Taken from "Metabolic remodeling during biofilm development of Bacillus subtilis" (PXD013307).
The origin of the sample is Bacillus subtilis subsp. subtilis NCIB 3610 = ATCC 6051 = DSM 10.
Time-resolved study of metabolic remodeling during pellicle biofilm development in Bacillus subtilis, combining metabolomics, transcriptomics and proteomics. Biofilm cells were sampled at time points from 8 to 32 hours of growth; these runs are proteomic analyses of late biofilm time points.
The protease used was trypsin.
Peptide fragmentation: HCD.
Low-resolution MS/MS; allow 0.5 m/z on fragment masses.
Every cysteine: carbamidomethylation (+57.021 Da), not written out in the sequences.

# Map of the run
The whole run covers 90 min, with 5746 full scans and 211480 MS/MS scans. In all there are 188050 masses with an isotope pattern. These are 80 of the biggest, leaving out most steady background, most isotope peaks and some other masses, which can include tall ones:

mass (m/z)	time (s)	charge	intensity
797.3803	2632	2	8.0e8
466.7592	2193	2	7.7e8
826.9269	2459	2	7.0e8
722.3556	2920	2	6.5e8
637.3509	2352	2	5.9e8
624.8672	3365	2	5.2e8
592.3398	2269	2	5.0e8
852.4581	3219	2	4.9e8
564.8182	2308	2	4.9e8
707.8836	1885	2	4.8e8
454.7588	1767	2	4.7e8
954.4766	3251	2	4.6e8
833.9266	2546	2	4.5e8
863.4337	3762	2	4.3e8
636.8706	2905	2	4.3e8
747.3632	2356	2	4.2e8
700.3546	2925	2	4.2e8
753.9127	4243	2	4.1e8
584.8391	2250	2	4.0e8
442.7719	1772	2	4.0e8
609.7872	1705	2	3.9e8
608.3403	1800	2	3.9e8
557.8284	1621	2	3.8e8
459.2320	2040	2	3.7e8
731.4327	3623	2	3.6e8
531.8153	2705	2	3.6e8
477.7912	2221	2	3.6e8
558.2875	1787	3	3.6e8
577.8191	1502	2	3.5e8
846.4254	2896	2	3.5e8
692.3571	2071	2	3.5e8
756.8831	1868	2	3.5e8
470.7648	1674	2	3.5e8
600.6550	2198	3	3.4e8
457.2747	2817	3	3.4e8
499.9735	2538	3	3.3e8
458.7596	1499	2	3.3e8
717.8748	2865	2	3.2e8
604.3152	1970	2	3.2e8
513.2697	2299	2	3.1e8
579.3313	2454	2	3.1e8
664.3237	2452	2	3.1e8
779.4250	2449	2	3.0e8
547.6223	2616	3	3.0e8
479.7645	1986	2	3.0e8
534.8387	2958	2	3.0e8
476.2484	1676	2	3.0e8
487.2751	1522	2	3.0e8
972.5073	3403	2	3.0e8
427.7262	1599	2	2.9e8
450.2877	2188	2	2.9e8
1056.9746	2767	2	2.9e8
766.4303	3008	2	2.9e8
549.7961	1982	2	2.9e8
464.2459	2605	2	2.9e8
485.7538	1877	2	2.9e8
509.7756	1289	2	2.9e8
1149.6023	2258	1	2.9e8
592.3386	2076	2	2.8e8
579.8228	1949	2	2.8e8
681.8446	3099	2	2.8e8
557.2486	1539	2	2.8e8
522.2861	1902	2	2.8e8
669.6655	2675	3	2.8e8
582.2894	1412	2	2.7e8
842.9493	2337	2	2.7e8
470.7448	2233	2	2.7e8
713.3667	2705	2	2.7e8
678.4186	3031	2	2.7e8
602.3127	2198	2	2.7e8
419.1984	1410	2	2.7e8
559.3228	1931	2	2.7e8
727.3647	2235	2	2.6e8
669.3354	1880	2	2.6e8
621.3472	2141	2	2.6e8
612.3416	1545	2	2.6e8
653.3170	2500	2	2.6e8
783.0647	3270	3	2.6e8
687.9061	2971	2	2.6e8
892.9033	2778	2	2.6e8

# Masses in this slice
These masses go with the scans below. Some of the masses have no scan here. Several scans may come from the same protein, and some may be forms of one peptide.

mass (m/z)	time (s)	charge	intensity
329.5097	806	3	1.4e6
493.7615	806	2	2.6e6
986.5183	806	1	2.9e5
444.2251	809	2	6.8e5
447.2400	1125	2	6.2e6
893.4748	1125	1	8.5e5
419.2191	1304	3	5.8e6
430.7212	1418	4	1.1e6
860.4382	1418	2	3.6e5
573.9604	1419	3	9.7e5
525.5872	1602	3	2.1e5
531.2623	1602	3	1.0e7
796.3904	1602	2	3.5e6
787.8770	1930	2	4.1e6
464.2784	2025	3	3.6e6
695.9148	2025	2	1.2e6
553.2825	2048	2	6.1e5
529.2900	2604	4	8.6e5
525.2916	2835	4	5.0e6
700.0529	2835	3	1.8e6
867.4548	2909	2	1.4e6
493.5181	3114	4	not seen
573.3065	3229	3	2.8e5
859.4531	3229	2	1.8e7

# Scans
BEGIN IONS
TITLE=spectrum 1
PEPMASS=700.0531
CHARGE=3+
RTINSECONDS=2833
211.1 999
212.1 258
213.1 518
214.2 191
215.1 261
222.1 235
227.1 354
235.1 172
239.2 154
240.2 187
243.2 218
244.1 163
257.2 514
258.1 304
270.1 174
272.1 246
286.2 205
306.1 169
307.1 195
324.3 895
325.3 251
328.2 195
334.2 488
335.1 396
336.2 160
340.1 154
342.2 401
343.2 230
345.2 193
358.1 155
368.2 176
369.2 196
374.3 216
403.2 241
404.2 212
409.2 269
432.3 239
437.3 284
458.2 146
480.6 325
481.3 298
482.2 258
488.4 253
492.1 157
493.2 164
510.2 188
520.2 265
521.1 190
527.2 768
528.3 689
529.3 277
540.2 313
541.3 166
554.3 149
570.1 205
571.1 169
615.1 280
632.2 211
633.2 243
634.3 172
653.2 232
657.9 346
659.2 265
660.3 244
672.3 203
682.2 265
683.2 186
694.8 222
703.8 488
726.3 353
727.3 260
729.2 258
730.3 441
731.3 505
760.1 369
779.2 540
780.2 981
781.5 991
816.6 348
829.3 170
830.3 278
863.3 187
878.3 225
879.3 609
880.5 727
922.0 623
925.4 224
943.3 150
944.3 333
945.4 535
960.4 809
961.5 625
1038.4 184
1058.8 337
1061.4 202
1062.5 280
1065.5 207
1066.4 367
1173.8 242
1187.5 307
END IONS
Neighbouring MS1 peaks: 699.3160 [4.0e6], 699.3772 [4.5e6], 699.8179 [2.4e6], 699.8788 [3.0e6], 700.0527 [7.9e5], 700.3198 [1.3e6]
Labelled peaks: y3+ 409.2 | y4+ 540.2 | y5+ 726.3 | y6+ 863.3 | y6++ 432.3 | y7+ 960.4 | y8+ 1061.4 | y11++ 703.8 | y12++ 760.1 | y13++ 816.6 | y15++ 922.0 | b2+ 257.2 | b10++ 570.1 | b13++ 780.2 | b2-H2O+ 239.2 | b2-NH3+ 240.2 | y7+ iso1 961.5
Peptide: KKPIIITGWTPHWMFSR
Match confidence: 99%
Source protein: Glycine betaine-binding protein OpuAC (opuAC, P46922)

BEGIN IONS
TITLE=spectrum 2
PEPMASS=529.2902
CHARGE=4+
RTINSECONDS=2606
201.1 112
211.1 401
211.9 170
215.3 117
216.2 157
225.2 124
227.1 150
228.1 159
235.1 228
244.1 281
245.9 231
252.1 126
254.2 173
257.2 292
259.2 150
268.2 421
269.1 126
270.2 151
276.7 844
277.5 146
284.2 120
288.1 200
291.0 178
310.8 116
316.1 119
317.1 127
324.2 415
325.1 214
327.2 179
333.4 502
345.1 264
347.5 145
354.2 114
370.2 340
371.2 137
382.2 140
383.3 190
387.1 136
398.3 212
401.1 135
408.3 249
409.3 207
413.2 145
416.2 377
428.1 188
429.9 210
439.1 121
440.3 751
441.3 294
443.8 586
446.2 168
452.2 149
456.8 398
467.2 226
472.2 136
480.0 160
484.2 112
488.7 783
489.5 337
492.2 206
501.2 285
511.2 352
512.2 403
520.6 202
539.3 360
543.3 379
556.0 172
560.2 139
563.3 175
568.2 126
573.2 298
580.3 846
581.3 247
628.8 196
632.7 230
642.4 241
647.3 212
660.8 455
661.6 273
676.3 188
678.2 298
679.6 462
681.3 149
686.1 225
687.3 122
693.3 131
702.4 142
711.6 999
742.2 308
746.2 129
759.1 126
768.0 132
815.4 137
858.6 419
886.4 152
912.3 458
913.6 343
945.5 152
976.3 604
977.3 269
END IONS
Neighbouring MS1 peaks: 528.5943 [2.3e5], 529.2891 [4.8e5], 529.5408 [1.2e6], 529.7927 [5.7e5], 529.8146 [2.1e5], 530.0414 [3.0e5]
Compared with scan 1, this peptide measures about 15.99 Da heavier. The peaks in common include that scan's b2+. Shifted by that mass, divided by the ion's charge: that scan's y4+ to 556.0, y5+ to 742.2, y6++ to 440.3, y7+ to 976.3, y11++ to 711.6.
Labelled peaks: y4+ 556.0 | y5+ 742.2 | y6++ 440.3 | y7+ 976.3 | y7++ 488.7 | y8++ 539.3 | y10++ 660.8 | y11++ 711.6 | y12++ 768.0 | y12+++ 512.2 | b2+ 257.2 | b3+ 354.2 | b4+ 467.2 | b5+ 580.3 | b6+ 693.3 | b5+ iso1 581.3 | y7+ iso1 977.3
Peptide: KKPIIITGWTPHWM(+15.99)FSR
Match confidence: 99%
Source protein: Glycine betaine-binding protein OpuAC (opuAC, P46922)

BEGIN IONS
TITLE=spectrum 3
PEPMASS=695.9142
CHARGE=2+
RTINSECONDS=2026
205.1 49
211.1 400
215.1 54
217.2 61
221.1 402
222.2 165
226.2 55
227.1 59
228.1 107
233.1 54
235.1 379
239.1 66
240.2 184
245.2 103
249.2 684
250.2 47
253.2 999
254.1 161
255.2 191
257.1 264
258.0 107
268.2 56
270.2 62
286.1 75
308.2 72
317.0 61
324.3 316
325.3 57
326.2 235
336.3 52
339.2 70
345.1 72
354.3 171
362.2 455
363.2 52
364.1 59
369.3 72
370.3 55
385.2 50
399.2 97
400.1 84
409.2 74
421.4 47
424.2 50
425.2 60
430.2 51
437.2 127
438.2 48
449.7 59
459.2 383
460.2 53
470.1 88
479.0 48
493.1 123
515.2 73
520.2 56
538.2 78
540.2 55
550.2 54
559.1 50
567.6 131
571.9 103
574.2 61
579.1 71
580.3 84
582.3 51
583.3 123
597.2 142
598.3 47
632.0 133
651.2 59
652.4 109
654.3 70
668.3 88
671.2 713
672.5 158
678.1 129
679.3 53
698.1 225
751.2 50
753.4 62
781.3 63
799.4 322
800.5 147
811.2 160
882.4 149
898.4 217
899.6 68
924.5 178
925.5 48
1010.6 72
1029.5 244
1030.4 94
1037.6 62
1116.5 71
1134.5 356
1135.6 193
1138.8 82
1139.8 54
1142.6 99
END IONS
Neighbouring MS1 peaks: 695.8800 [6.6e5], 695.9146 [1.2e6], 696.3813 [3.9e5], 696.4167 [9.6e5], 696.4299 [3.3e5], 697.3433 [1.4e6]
Against scan 2, this peptide measures about 723.32 Da lighter. The peaks in common include that scan's b2+ and b5+. Moved by the same mass: that scan's y7+ to 253.2 (y2+ here).
Labelled peaks: y2+ 253.2 | y4+ 540.2 | y5+ 597.2 | y6+ 698.1 | y7+ 811.2 | y8+ 924.5 | y10+ 1134.5 | y11++ 632.0 | b2+ 257.1 | b5+ 580.3 | b10+ 1138.8 | y2-H2O+ 235.1 | b2-H2O+ 239.1 | b2-NH3+ 240.2 | a3+ 326.2 | b3+ or y3+ 354.3 | y5+ iso1 598.3 | y8+ iso1 925.5 | y10+ iso1 1135.6 | b10+ iso1 1139.8
Peptide: KKPIIITGWTPH
Match confidence: 99%
Source protein: Glycine betaine-binding protein OpuAC (opuAC, P46922)

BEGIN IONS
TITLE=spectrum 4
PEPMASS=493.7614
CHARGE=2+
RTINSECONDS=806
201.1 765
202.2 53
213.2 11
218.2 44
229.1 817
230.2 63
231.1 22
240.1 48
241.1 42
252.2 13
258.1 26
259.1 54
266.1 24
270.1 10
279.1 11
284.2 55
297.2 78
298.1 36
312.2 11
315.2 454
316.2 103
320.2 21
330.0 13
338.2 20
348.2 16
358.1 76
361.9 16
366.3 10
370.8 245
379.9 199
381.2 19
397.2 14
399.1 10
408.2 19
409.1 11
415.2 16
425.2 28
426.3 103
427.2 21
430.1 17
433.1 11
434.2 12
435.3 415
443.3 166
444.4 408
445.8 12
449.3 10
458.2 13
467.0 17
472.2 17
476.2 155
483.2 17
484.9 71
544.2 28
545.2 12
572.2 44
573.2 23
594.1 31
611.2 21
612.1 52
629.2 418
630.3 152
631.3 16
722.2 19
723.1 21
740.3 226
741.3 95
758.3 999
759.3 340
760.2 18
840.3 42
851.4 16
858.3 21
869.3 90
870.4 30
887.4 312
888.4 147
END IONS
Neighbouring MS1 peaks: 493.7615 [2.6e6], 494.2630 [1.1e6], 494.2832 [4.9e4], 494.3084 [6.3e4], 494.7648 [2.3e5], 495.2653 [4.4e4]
Labelled peaks: y2+ 218.2 | y3+ 315.2 | y4+ 443.3 | y5+ 572.2 | y6+ 629.2 | y7+ 758.3 | y7++ 379.9 | y8+ 887.4 | y8++ 444.4 | b2+ 229.1 | b3+ 358.1 | b5+ 544.2 | b8+ 840.3 | y3-H2O+ 297.2 | y4-H2O+ 425.2 | y4-NH3+ 426.3 | y7-H2O+ 740.3 | y7-H2O++ 370.8 | y8-H2O++ 435.3 | a2+ 201.1 | p-H2O++ 484.9 | y4-NH3+ iso1 427.2 | b5+ iso1 545.2 | y6+ iso1 630.3 | y7-H2O+ iso1 741.3 | y7+ iso1 759.3 | y8+ iso1 888.4
Peptide: VEEGEKPAK
Match confidence: 99%
Source protein: Glycine betaine-binding protein OpuAC (opuAC, P46922)

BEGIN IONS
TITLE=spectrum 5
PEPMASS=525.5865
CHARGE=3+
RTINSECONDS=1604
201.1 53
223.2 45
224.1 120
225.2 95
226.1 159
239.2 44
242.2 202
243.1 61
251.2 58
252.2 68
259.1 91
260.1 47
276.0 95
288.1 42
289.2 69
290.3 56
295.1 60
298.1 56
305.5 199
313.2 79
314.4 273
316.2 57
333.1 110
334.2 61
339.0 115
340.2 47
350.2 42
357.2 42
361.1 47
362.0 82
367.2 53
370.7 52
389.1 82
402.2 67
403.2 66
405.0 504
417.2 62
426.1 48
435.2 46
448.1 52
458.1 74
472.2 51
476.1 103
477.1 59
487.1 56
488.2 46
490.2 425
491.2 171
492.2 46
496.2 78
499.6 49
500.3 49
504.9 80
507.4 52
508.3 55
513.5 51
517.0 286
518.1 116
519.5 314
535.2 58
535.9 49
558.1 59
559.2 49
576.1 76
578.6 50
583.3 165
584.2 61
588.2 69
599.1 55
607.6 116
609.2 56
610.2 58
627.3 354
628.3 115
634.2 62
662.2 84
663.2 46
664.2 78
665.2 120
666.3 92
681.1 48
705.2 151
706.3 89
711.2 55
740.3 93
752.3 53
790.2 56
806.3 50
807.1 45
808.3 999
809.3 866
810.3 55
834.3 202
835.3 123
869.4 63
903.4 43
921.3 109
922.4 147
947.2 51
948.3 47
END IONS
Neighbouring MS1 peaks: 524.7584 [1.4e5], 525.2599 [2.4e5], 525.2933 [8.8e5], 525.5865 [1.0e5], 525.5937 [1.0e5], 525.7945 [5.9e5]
Labelled peaks: y2+ 276.0 | y3+ 389.1 | y4+ 490.2 | y5+ 627.3 | y5++ 314.4 | y6+ 740.3 | y7+ 869.4 | y11++ 607.6 | b3+ 362.0 | y2-NH3+ 259.1 | p-H2O+++ 519.5 | y4+ iso1 491.2 | y5+ iso1 628.3
Peptide: (-17.03)-QSYGSAEEIHTITR
Match confidence: 99%
Source protein: Glycine betaine-binding protein OpuAC (opuAC, P46922)

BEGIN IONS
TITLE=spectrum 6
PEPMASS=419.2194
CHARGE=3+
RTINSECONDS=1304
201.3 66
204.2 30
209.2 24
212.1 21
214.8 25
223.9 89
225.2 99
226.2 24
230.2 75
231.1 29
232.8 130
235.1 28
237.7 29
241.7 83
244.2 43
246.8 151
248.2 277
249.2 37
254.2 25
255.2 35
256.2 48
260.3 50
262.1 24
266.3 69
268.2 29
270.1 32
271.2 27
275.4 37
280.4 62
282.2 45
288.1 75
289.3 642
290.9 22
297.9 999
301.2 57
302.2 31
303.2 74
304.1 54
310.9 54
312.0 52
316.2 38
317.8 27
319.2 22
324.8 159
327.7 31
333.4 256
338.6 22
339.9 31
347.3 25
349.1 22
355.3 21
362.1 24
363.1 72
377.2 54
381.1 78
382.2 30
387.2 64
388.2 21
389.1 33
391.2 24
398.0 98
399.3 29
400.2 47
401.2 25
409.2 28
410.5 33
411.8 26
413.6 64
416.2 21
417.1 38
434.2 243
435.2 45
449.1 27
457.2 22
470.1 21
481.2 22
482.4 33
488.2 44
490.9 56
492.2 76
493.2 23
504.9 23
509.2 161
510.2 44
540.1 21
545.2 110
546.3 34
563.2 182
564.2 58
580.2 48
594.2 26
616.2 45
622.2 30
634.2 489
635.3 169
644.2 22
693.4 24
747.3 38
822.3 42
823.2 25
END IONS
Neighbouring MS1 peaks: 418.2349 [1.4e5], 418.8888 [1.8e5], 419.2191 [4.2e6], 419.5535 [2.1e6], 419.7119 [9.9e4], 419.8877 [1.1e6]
Labelled peaks: y2+ 248.2 | y3+ 434.2 | y4+ 563.2 | y5+ 634.2 | y6+ 747.3 | b3+ 381.1 | b4+ 509.2 | b7+ 822.3 | y4-H2O+ 545.2 | y3+ iso1 435.2 | b4+ iso1 510.2 | y4-H2O+ iso1 546.3 | y4+ iso1 564.2 | y5+ iso1 635.3 | b7+ iso1 823.2
Peptide: HKDQIAEWTK
Match confidence: 99%
Source protein: Glycine betaine-binding protein OpuAC (opuAC, P46922)

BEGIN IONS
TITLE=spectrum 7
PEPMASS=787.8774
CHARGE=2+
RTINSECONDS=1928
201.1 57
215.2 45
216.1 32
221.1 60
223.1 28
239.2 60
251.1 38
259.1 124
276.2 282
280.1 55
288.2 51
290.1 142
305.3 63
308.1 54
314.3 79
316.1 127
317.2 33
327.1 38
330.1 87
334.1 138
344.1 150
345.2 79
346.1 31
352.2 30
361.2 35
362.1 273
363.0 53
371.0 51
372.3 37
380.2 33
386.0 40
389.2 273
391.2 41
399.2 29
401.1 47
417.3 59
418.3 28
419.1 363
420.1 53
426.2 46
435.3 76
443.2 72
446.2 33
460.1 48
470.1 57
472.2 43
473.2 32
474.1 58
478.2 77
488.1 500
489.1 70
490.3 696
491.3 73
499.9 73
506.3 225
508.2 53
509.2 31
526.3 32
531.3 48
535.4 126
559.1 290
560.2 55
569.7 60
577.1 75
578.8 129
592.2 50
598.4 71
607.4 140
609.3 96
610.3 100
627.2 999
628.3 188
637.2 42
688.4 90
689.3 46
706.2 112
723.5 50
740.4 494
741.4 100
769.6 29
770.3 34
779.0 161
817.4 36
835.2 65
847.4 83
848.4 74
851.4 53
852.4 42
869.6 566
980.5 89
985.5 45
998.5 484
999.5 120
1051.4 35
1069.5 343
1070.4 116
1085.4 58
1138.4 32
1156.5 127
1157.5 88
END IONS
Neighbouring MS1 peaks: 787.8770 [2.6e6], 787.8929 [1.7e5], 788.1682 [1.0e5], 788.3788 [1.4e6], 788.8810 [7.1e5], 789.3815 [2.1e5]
The same neutral mass as scan 5, in a different charge state, but 5 min later. Recurring here: that scan's b3+, y2+, y3+, y4+, y5+, y6+, y7+ and y11++.
Labelled peaks: y2+ 276.2 | y3+ 389.2 | y4+ 490.3 | y5+ 627.2 | y6+ 740.4 | y7+ 869.6 | y8+ 998.5 | y9+ 1069.5 | y9++ 535.4 | y10+ 1156.5 | y10++ 578.8 | y11++ 607.4 | b3+ 362.1 | b4+ 419.1 | b5+ 506.3 | b7+ 706.2 | b8+ 835.2 | b10+ 1085.4 | y2-NH3+ 259.1 | y5-H2O+ 609.3 | y5-NH3+ 610.3 | y7-H2O+ 851.4 | y8-H2O+ 980.5 | y9-H2O+ 1051.4 | b3-H2O+ 344.1 | b4-H2O+ 401.1 | b5-H2O+ 488.1 | b6-H2O+ 559.1 | b8-H2O+ 817.4 | a3+ 334.1 | a4+ 391.2 | a5+ 478.2 | p-H2O++ 779.0 | b3+ iso1 363.0 | b4+ iso1 420.1 | y4+ iso1 491.3 | y5+ iso1 628.3 | y6+ iso1 741.4 | y8+ iso1 999.5 | y9+ iso1 1070.4 | y10+ iso1 1157.5
Peptide: (-17.03)-QSYGSAEEIHTITR
Match confidence: 99%
Source protein: Glycine betaine-binding protein OpuAC (opuAC, P46922)

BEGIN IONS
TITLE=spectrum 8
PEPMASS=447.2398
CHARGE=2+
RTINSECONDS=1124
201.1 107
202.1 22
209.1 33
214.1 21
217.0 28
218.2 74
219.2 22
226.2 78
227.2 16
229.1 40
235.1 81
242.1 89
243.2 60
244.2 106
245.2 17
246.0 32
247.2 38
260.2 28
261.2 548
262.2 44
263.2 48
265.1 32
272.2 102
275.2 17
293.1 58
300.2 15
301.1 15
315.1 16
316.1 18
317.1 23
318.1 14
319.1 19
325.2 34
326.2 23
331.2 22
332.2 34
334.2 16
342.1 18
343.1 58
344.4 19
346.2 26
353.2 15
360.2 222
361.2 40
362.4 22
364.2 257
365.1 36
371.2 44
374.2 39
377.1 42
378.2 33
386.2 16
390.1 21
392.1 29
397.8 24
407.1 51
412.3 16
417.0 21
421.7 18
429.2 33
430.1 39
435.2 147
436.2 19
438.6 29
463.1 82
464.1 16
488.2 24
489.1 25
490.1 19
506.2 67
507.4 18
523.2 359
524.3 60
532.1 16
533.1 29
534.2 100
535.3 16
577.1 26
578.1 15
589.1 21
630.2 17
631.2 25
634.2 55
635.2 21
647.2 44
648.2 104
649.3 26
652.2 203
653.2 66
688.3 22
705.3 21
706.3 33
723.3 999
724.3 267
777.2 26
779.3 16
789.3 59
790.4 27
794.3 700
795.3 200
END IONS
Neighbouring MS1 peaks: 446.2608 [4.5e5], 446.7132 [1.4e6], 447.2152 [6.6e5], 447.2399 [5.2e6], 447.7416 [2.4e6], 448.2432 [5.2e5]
Labelled peaks: y2+ 261.2 | y3+ 360.2 | y4+ 523.2 | y5+ 652.2 | y6+ 723.3 | y7+ 794.3 | b3+ 242.1 | b4+ 371.2 | b5+ 534.2 | y6-H2O+ 705.3 | y6-NH3+ 706.3 | y3+ iso1 361.2 | y4+ iso1 524.3 | b5+ iso1 535.3 | y5+ iso1 653.2 | y6+ iso1 724.3 | y7+ iso1 795.3
Peptide: VAAEYVNK
Match confidence: 99%
Source protein: Glycine betaine-binding protein OpuAC (opuAC, P46922)

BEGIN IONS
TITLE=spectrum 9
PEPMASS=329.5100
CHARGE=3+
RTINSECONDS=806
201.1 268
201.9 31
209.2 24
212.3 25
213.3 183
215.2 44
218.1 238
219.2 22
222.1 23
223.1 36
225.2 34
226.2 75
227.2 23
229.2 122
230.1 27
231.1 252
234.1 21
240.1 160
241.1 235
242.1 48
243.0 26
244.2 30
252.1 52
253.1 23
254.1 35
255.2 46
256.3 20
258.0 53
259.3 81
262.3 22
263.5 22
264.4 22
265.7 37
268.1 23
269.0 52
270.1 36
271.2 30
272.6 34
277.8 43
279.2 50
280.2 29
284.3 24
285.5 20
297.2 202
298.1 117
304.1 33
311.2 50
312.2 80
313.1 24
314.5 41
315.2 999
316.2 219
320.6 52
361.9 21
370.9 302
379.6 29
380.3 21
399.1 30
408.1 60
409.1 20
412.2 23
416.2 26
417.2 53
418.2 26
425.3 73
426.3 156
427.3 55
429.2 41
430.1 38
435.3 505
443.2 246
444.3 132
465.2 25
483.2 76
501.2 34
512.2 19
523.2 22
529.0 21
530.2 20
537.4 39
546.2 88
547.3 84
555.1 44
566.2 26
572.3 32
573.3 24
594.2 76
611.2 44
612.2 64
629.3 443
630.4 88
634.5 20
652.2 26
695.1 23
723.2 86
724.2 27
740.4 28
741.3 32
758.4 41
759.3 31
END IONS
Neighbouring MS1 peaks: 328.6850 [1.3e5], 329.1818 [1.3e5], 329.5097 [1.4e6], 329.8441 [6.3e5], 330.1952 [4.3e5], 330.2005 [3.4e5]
Same neutral mass as scan 4, in a different charge state and at about the same time. Shared peaks include scan 4's b2+, y2+, y4+, y5+, y6+ and y7+.
Labelled peaks: y2+ 218.1 | y4+ 443.2 | y5+ 572.3 | y6+ 629.3 | y7+ 758.4 | b2+ 229.2 | y4-NH3+ 426.3 | y7-H2O++ 370.9 | y8-H2O++ 435.3 | a2+ or y2-NH3+ 201.1 | y3+ or y6++ 315.2 | y4-NH3+ iso1 427.3 | y6+ iso1 630.4
Peptide: VEEGEKPAK
Match confidence: 99%
Source protein: Glycine betaine-binding protein OpuAC (opuAC, P46922)

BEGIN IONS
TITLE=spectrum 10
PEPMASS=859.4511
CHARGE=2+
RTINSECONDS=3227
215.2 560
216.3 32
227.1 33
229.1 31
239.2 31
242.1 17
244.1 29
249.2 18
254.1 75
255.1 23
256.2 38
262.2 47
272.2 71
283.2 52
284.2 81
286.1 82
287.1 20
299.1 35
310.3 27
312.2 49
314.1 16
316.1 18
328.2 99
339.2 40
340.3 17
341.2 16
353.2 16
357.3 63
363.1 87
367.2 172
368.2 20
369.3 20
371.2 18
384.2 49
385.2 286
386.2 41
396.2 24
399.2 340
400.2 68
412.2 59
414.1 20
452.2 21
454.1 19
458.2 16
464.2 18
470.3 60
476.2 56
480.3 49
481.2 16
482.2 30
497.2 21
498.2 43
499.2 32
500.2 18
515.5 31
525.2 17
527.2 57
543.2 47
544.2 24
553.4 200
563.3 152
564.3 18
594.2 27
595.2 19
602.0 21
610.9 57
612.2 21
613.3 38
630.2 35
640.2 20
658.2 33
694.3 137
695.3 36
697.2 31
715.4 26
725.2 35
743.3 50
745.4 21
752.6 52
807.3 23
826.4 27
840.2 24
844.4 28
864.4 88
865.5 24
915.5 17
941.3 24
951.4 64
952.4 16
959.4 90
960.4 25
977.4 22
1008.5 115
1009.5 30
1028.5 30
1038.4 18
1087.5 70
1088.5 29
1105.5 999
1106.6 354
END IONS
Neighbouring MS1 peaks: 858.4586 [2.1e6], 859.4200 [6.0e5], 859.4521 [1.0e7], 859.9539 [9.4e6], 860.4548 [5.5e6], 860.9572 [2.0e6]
Labelled peaks: y2+ 262.2 | y3+ 363.1 | y4+ 476.2 | y5+ 563.3 | y6+ 694.3 | y7+ 807.3 | y8+ 864.4 | y9+ 951.4 | y10+ 1008.5 | y11+ 1105.5 | y11++ 553.4 | b2+ 215.2 | b3+ 328.2 | b4+ 385.2 | b5+ 498.2 | b6+ 613.3 | y2-H2O+ 244.1 | y11-H2O+ 1087.5 | b3-H2O+ 310.3 | b4-H2O+ 367.2 | b5-H2O+ 480.3 | a4+ 357.3 | a5+ 470.3 | a9+ 826.4 | b4-H2O+ iso1 368.2 | b4+ iso1 386.2 | b5-H2O+ iso1 481.2 | y5+ iso1 564.3 | y6+ iso1 695.3 | y8+ iso1 865.5 | y9+ iso1 952.4 | y10+ iso1 1009.5 | y11+ iso1 1106.6
Peptide: TIIGIDPGSGIMSLTDK
Match confidence: 90%
Source protein: Glycine betaine-binding protein OpuAC (opuAC, P46922)

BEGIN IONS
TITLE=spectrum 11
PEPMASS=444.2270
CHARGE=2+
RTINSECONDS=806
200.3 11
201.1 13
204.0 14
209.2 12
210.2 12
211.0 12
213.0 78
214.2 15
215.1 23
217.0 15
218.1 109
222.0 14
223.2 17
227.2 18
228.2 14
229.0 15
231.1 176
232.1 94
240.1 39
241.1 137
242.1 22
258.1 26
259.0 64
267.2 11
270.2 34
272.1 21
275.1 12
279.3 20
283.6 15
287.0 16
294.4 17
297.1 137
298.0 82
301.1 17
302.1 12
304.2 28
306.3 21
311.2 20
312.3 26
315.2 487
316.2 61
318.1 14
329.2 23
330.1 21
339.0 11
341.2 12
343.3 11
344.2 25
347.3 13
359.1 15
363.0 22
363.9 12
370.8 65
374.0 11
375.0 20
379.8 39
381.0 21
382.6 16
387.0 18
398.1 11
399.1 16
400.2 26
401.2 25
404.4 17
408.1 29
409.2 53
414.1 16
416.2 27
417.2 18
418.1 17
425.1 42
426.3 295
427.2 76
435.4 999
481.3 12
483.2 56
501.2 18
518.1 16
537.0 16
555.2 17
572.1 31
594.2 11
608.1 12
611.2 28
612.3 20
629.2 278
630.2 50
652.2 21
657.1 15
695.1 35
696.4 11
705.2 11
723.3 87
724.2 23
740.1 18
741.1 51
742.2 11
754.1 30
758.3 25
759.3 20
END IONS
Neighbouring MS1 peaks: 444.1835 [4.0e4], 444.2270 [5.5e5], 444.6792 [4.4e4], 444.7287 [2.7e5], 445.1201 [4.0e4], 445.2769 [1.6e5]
Against scan 9, the neutral mass is about 99.07 Da lighter. The peaks in common include that scan's y2+, y6+ and y7+.
Labelled peaks: y2+ 218.1 | y3+ 315.2 | y6+ 629.2 | y7+ 758.3 | b2+ 259.0 | y3-H2O+ 297.1 | y4-NH3+ 426.3 | y6-H2O+ 611.2 | b2-H2O+ 241.1 | b6-H2O+ 652.2 | b7-H2O+ 723.3 | a2+ 231.1 | p-H2O++ 435.4 | y6+ iso1 630.2
Peptide: EEGEKPAK
Match confidence: 99%
Source protein: Glycine betaine-binding protein OpuAC (opuAC, P46922)

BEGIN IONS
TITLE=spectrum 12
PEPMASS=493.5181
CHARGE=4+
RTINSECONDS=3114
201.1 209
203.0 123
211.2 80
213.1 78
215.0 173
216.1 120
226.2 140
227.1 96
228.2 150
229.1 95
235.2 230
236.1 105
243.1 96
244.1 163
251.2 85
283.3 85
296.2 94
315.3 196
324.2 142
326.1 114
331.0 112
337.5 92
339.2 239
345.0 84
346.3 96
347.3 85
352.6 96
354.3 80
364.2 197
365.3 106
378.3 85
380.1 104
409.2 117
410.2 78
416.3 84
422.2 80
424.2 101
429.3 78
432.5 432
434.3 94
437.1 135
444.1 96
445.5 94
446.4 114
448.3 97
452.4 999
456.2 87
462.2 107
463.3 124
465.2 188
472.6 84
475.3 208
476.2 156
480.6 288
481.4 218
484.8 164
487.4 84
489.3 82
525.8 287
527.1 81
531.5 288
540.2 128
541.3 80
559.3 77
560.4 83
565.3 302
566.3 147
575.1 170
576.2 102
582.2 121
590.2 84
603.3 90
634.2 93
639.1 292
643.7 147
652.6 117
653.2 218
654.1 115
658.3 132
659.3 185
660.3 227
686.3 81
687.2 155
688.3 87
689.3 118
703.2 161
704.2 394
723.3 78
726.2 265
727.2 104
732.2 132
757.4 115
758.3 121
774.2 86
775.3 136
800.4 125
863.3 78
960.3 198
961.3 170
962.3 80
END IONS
Labelled peaks: y3+ 409.2 | y4+ 540.2 | y5+ 726.2 | y6+ 863.3 | y6++ 432.5 | y7+ 960.3 | b2+ 226.2 | b3+ 339.2 | b4+ 452.4 | b5+ 565.3 | b7+ 723.3 | b5+ iso1 566.3 | y5+ iso1 727.2
Peptide: KPIIITGWTPHWMFSR isolated at M+1
Match confidence: 99%
Source protein: Glycine betaine-binding protein OpuAC (opuAC, P46922)

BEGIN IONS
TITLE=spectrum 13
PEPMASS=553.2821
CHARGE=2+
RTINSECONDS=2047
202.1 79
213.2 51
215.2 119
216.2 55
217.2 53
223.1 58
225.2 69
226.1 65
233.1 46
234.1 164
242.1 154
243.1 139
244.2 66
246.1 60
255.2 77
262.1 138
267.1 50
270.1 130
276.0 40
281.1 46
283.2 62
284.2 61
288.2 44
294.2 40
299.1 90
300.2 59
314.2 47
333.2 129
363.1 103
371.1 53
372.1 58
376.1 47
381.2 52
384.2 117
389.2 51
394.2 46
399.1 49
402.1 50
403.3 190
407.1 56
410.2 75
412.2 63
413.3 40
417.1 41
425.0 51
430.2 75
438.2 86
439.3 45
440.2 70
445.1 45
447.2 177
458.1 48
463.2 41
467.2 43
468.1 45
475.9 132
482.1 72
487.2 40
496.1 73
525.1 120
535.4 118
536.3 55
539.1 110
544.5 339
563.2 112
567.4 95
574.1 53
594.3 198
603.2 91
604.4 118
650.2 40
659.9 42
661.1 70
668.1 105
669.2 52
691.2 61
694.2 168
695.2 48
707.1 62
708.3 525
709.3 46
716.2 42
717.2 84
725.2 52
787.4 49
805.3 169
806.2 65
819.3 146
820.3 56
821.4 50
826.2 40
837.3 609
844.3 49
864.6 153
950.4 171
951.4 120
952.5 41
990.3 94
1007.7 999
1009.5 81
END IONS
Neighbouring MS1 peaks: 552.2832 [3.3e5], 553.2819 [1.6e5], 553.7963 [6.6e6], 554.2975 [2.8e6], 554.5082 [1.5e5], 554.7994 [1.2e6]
Compared with scan 10, this peptide measures about 612.34 Da lighter. The peaks in common include that scan's y2+, y3+, y5+, y6+ and y8+.
Labelled peaks: y2+ 262.1 | y3+ 363.1 | y5+ 563.2 | y6+ 694.2 | y8+ 864.6 | b3+ 242.1 | b4+ 299.1 | b5+ 412.2 | b9+ 844.3 | b4-H2O+ 281.1 | b5-H2O+ 394.2 | b6-H2O+ 525.1 | b8-H2O+ 725.2 | p-H2O++ 544.5 | y6+ iso1 695.2
Peptide: PGSGIMSLTDK
Match confidence: 99%
Source protein: Glycine betaine-binding protein OpuAC (opuAC, P46922)

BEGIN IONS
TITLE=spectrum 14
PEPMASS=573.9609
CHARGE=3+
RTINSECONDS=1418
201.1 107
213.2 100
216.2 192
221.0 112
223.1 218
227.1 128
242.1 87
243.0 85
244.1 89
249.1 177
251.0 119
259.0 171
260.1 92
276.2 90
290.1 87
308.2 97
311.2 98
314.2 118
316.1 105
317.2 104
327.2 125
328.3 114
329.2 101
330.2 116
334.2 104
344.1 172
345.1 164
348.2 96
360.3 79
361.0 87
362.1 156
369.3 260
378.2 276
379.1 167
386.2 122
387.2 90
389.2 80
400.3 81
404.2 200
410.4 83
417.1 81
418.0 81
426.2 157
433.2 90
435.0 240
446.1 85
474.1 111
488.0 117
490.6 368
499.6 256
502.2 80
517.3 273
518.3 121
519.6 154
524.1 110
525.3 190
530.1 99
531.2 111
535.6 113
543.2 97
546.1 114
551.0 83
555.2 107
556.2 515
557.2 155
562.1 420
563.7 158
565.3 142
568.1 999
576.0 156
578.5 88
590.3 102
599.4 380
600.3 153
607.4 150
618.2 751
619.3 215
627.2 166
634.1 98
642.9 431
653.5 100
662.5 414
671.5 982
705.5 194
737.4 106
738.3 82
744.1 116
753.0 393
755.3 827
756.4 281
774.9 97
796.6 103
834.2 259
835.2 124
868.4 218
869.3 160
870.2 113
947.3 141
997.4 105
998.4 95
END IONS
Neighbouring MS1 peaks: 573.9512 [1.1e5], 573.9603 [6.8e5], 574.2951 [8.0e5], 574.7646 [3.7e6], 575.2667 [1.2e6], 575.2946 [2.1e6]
Labelled peaks: y3+ 404.2 | y4+ 517.3 | y5+ 618.2 | y6+ 755.3 | y7+ 868.4 | y8+ 997.4 | y9++ 563.7 | y10++ 599.4 | y11++ 642.9 | y12++ 671.5 | y13++ 753.0 | y14++ 796.6 | b2+ 216.2 | b7++ or b3-NH3+ 362.1 | p-H2O+++ 568.1 | y4+ iso1 518.3 | y5+ iso1 619.3 | y6+ iso1 756.4
Peptide: QSYGSAEEIHTITRK
Match confidence: 99%
Source protein: Glycine betaine-binding protein OpuAC (opuAC, P46922)

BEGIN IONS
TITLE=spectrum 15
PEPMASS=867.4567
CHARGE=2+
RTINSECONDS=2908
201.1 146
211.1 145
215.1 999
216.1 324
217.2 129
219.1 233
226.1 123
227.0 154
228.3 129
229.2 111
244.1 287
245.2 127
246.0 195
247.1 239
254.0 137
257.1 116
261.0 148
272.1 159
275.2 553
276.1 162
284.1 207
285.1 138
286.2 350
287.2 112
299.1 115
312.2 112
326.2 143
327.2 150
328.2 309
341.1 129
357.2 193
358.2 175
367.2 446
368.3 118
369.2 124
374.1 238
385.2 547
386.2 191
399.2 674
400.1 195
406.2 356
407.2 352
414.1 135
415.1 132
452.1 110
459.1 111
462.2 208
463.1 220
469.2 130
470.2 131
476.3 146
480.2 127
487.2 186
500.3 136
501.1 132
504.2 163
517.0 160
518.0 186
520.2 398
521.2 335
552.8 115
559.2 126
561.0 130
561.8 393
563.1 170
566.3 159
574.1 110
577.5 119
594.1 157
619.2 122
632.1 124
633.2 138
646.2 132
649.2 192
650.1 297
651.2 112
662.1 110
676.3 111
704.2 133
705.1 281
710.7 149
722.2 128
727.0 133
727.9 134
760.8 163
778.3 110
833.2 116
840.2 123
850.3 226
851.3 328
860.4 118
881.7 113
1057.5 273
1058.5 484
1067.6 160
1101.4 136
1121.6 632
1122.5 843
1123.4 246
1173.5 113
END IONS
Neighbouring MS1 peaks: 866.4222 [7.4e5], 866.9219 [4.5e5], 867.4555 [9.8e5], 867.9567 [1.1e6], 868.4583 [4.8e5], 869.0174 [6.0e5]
Compared with scan 10, the neutral mass is about 16.01 Da heavier. Recurring here: that scan's b2+, b3+, b4+ and y4+. Moved by the same mass: that scan's y11+ to 1121.6.
Labelled peaks: y4+ 476.3 | y11+ 1121.6 | b2+ 215.1 | b3+ 328.2 | b4+ 385.2 | y2-H2O+ 244.1 | b4-H2O+ 367.2 | b5-H2O+ 480.2 | a4+ 357.2 | b4-H2O+ iso1 368.3 | b4+ iso1 386.2
Peptide: TIIGIDPGSGIM(+15.99)SLTDK
Match confidence: 98%
Source protein: Glycine betaine-binding protein OpuAC (opuAC, P46922)

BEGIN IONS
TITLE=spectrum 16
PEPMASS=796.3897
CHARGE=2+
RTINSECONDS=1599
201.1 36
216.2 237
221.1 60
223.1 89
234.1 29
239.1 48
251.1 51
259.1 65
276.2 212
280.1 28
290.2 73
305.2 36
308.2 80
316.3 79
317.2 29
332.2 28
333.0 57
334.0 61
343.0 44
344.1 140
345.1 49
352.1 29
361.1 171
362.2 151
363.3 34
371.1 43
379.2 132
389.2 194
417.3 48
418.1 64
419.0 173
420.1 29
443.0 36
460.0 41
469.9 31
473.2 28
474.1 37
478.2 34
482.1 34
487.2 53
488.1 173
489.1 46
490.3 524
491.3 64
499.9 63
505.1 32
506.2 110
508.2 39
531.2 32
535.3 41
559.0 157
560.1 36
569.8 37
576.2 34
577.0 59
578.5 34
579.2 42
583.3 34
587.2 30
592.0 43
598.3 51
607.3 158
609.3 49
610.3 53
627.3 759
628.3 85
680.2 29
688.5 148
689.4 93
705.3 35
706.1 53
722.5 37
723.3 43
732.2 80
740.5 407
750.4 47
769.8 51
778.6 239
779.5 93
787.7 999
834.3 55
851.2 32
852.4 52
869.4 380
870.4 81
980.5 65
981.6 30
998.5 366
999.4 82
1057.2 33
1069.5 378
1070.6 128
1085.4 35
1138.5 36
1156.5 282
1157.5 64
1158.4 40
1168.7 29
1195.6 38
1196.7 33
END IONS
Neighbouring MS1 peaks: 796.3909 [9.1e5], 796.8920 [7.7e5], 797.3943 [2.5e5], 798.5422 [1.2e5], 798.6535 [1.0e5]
Relative to scan 7, the neutral mass is about 17.02 Da heavier. The peaks in common include scan 7's y4+, y5+, y6+, y7+, y8+, y9+, y10+ and y11++. Moved by the same mass: that scan's b3+ to 379.2, b8+ to 852.4.
Labelled peaks: y2+ 276.2 | y3+ 389.2 | y4+ 490.3 | y5+ 627.3 | y6+ 740.5 | y7+ 869.4 | y8+ 998.5 | y9+ 1069.5 | y10+ 1156.5 | y11++ 607.3 | y13++ 732.2 | b2+ 216.2 | b3+ 379.2 | b8+ 852.4 | y2-NH3+ 259.1 | y5-NH3+ 610.3 | y6-H2O+ 722.5 | y8-H2O+ 980.5 | y10-H2O+ 1138.5 | y11-H2O+ 1195.6 | b3-H2O+ 361.1 | b4-NH3+ 419.0 | b5-NH3+ 506.2 | b6-H2O+ 576.2 | b7-H2O+ 705.3 | b8-H2O+ 834.3 | b10-NH3+ 1085.4 | p-H2O++ 787.7 | b4-NH3+ iso1 420.1 | y4+ iso1 491.3 | y5+ iso1 628.3 | y7+ iso1 870.4 | y8+ iso1 999.4 | y9+ iso1 1070.6 | y10+ iso1 1157.5 | y11-H2O+ iso1 1196.7
Peptide: QSYGSAEEIHTITR
Match confidence: 99%
Source protein: Glycine betaine-binding protein OpuAC (opuAC, P46922)

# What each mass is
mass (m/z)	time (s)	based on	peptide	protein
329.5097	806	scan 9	VEEGEKPAK	opuAC
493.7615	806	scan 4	VEEGEKPAK	opuAC
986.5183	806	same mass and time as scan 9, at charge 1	VEEGEKPAK	opuAC
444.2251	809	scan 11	EEGEKPAK	opuAC
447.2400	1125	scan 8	VAAEYVNK	opuAC
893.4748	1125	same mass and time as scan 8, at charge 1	VAAEYVNK	opuAC
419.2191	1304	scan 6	HKDQIAEWTK	opuAC
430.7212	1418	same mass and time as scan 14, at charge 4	QSYGSAEEIHTITRK	opuAC
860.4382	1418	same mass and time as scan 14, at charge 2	QSYGSAEEIHTITRK	opuAC
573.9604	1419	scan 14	QSYGSAEEIHTITRK	opuAC
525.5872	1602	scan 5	(-17.03)-QSYGSAEEIHTITR	opuAC
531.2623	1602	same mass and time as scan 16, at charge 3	QSYGSAEEIHTITR	opuAC
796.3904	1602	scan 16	QSYGSAEEIHTITR	opuAC
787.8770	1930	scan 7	(-17.03)-QSYGSAEEIHTITR	opuAC
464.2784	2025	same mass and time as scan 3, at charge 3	KKPIIITGWTPH	opuAC
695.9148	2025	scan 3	KKPIIITGWTPH	opuAC
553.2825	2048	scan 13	PGSGIMSLTDK	opuAC
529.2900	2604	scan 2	KKPIIITGWTPHWM(+15.99)FSR	opuAC
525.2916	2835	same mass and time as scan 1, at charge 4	KKPIIITGWTPHWMFSR	opuAC
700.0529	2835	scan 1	KKPIIITGWTPHWMFSR	opuAC
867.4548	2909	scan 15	TIIGIDPGSGIM(+15.99)SLTDK	opuAC
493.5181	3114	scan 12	KPIIITGWTPHWMFSR isolated at M+1	opuAC
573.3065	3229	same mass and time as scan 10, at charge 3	TIIGIDPGSGIMSLTDK	opuAC
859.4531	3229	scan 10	TIIGIDPGSGIMSLTDK	opuAC

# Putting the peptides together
- Scans 1, 2, 3, 4, 5, 6, 7, 8, 9, 10, 11, 12, 13, 14, 15 and 16: 11 peptides of Glycine betaine-binding protein OpuAC (opuAC, P46922). These scans cover residues 38-54, 85-101, 112-126 and 156-182 of its 293 residues.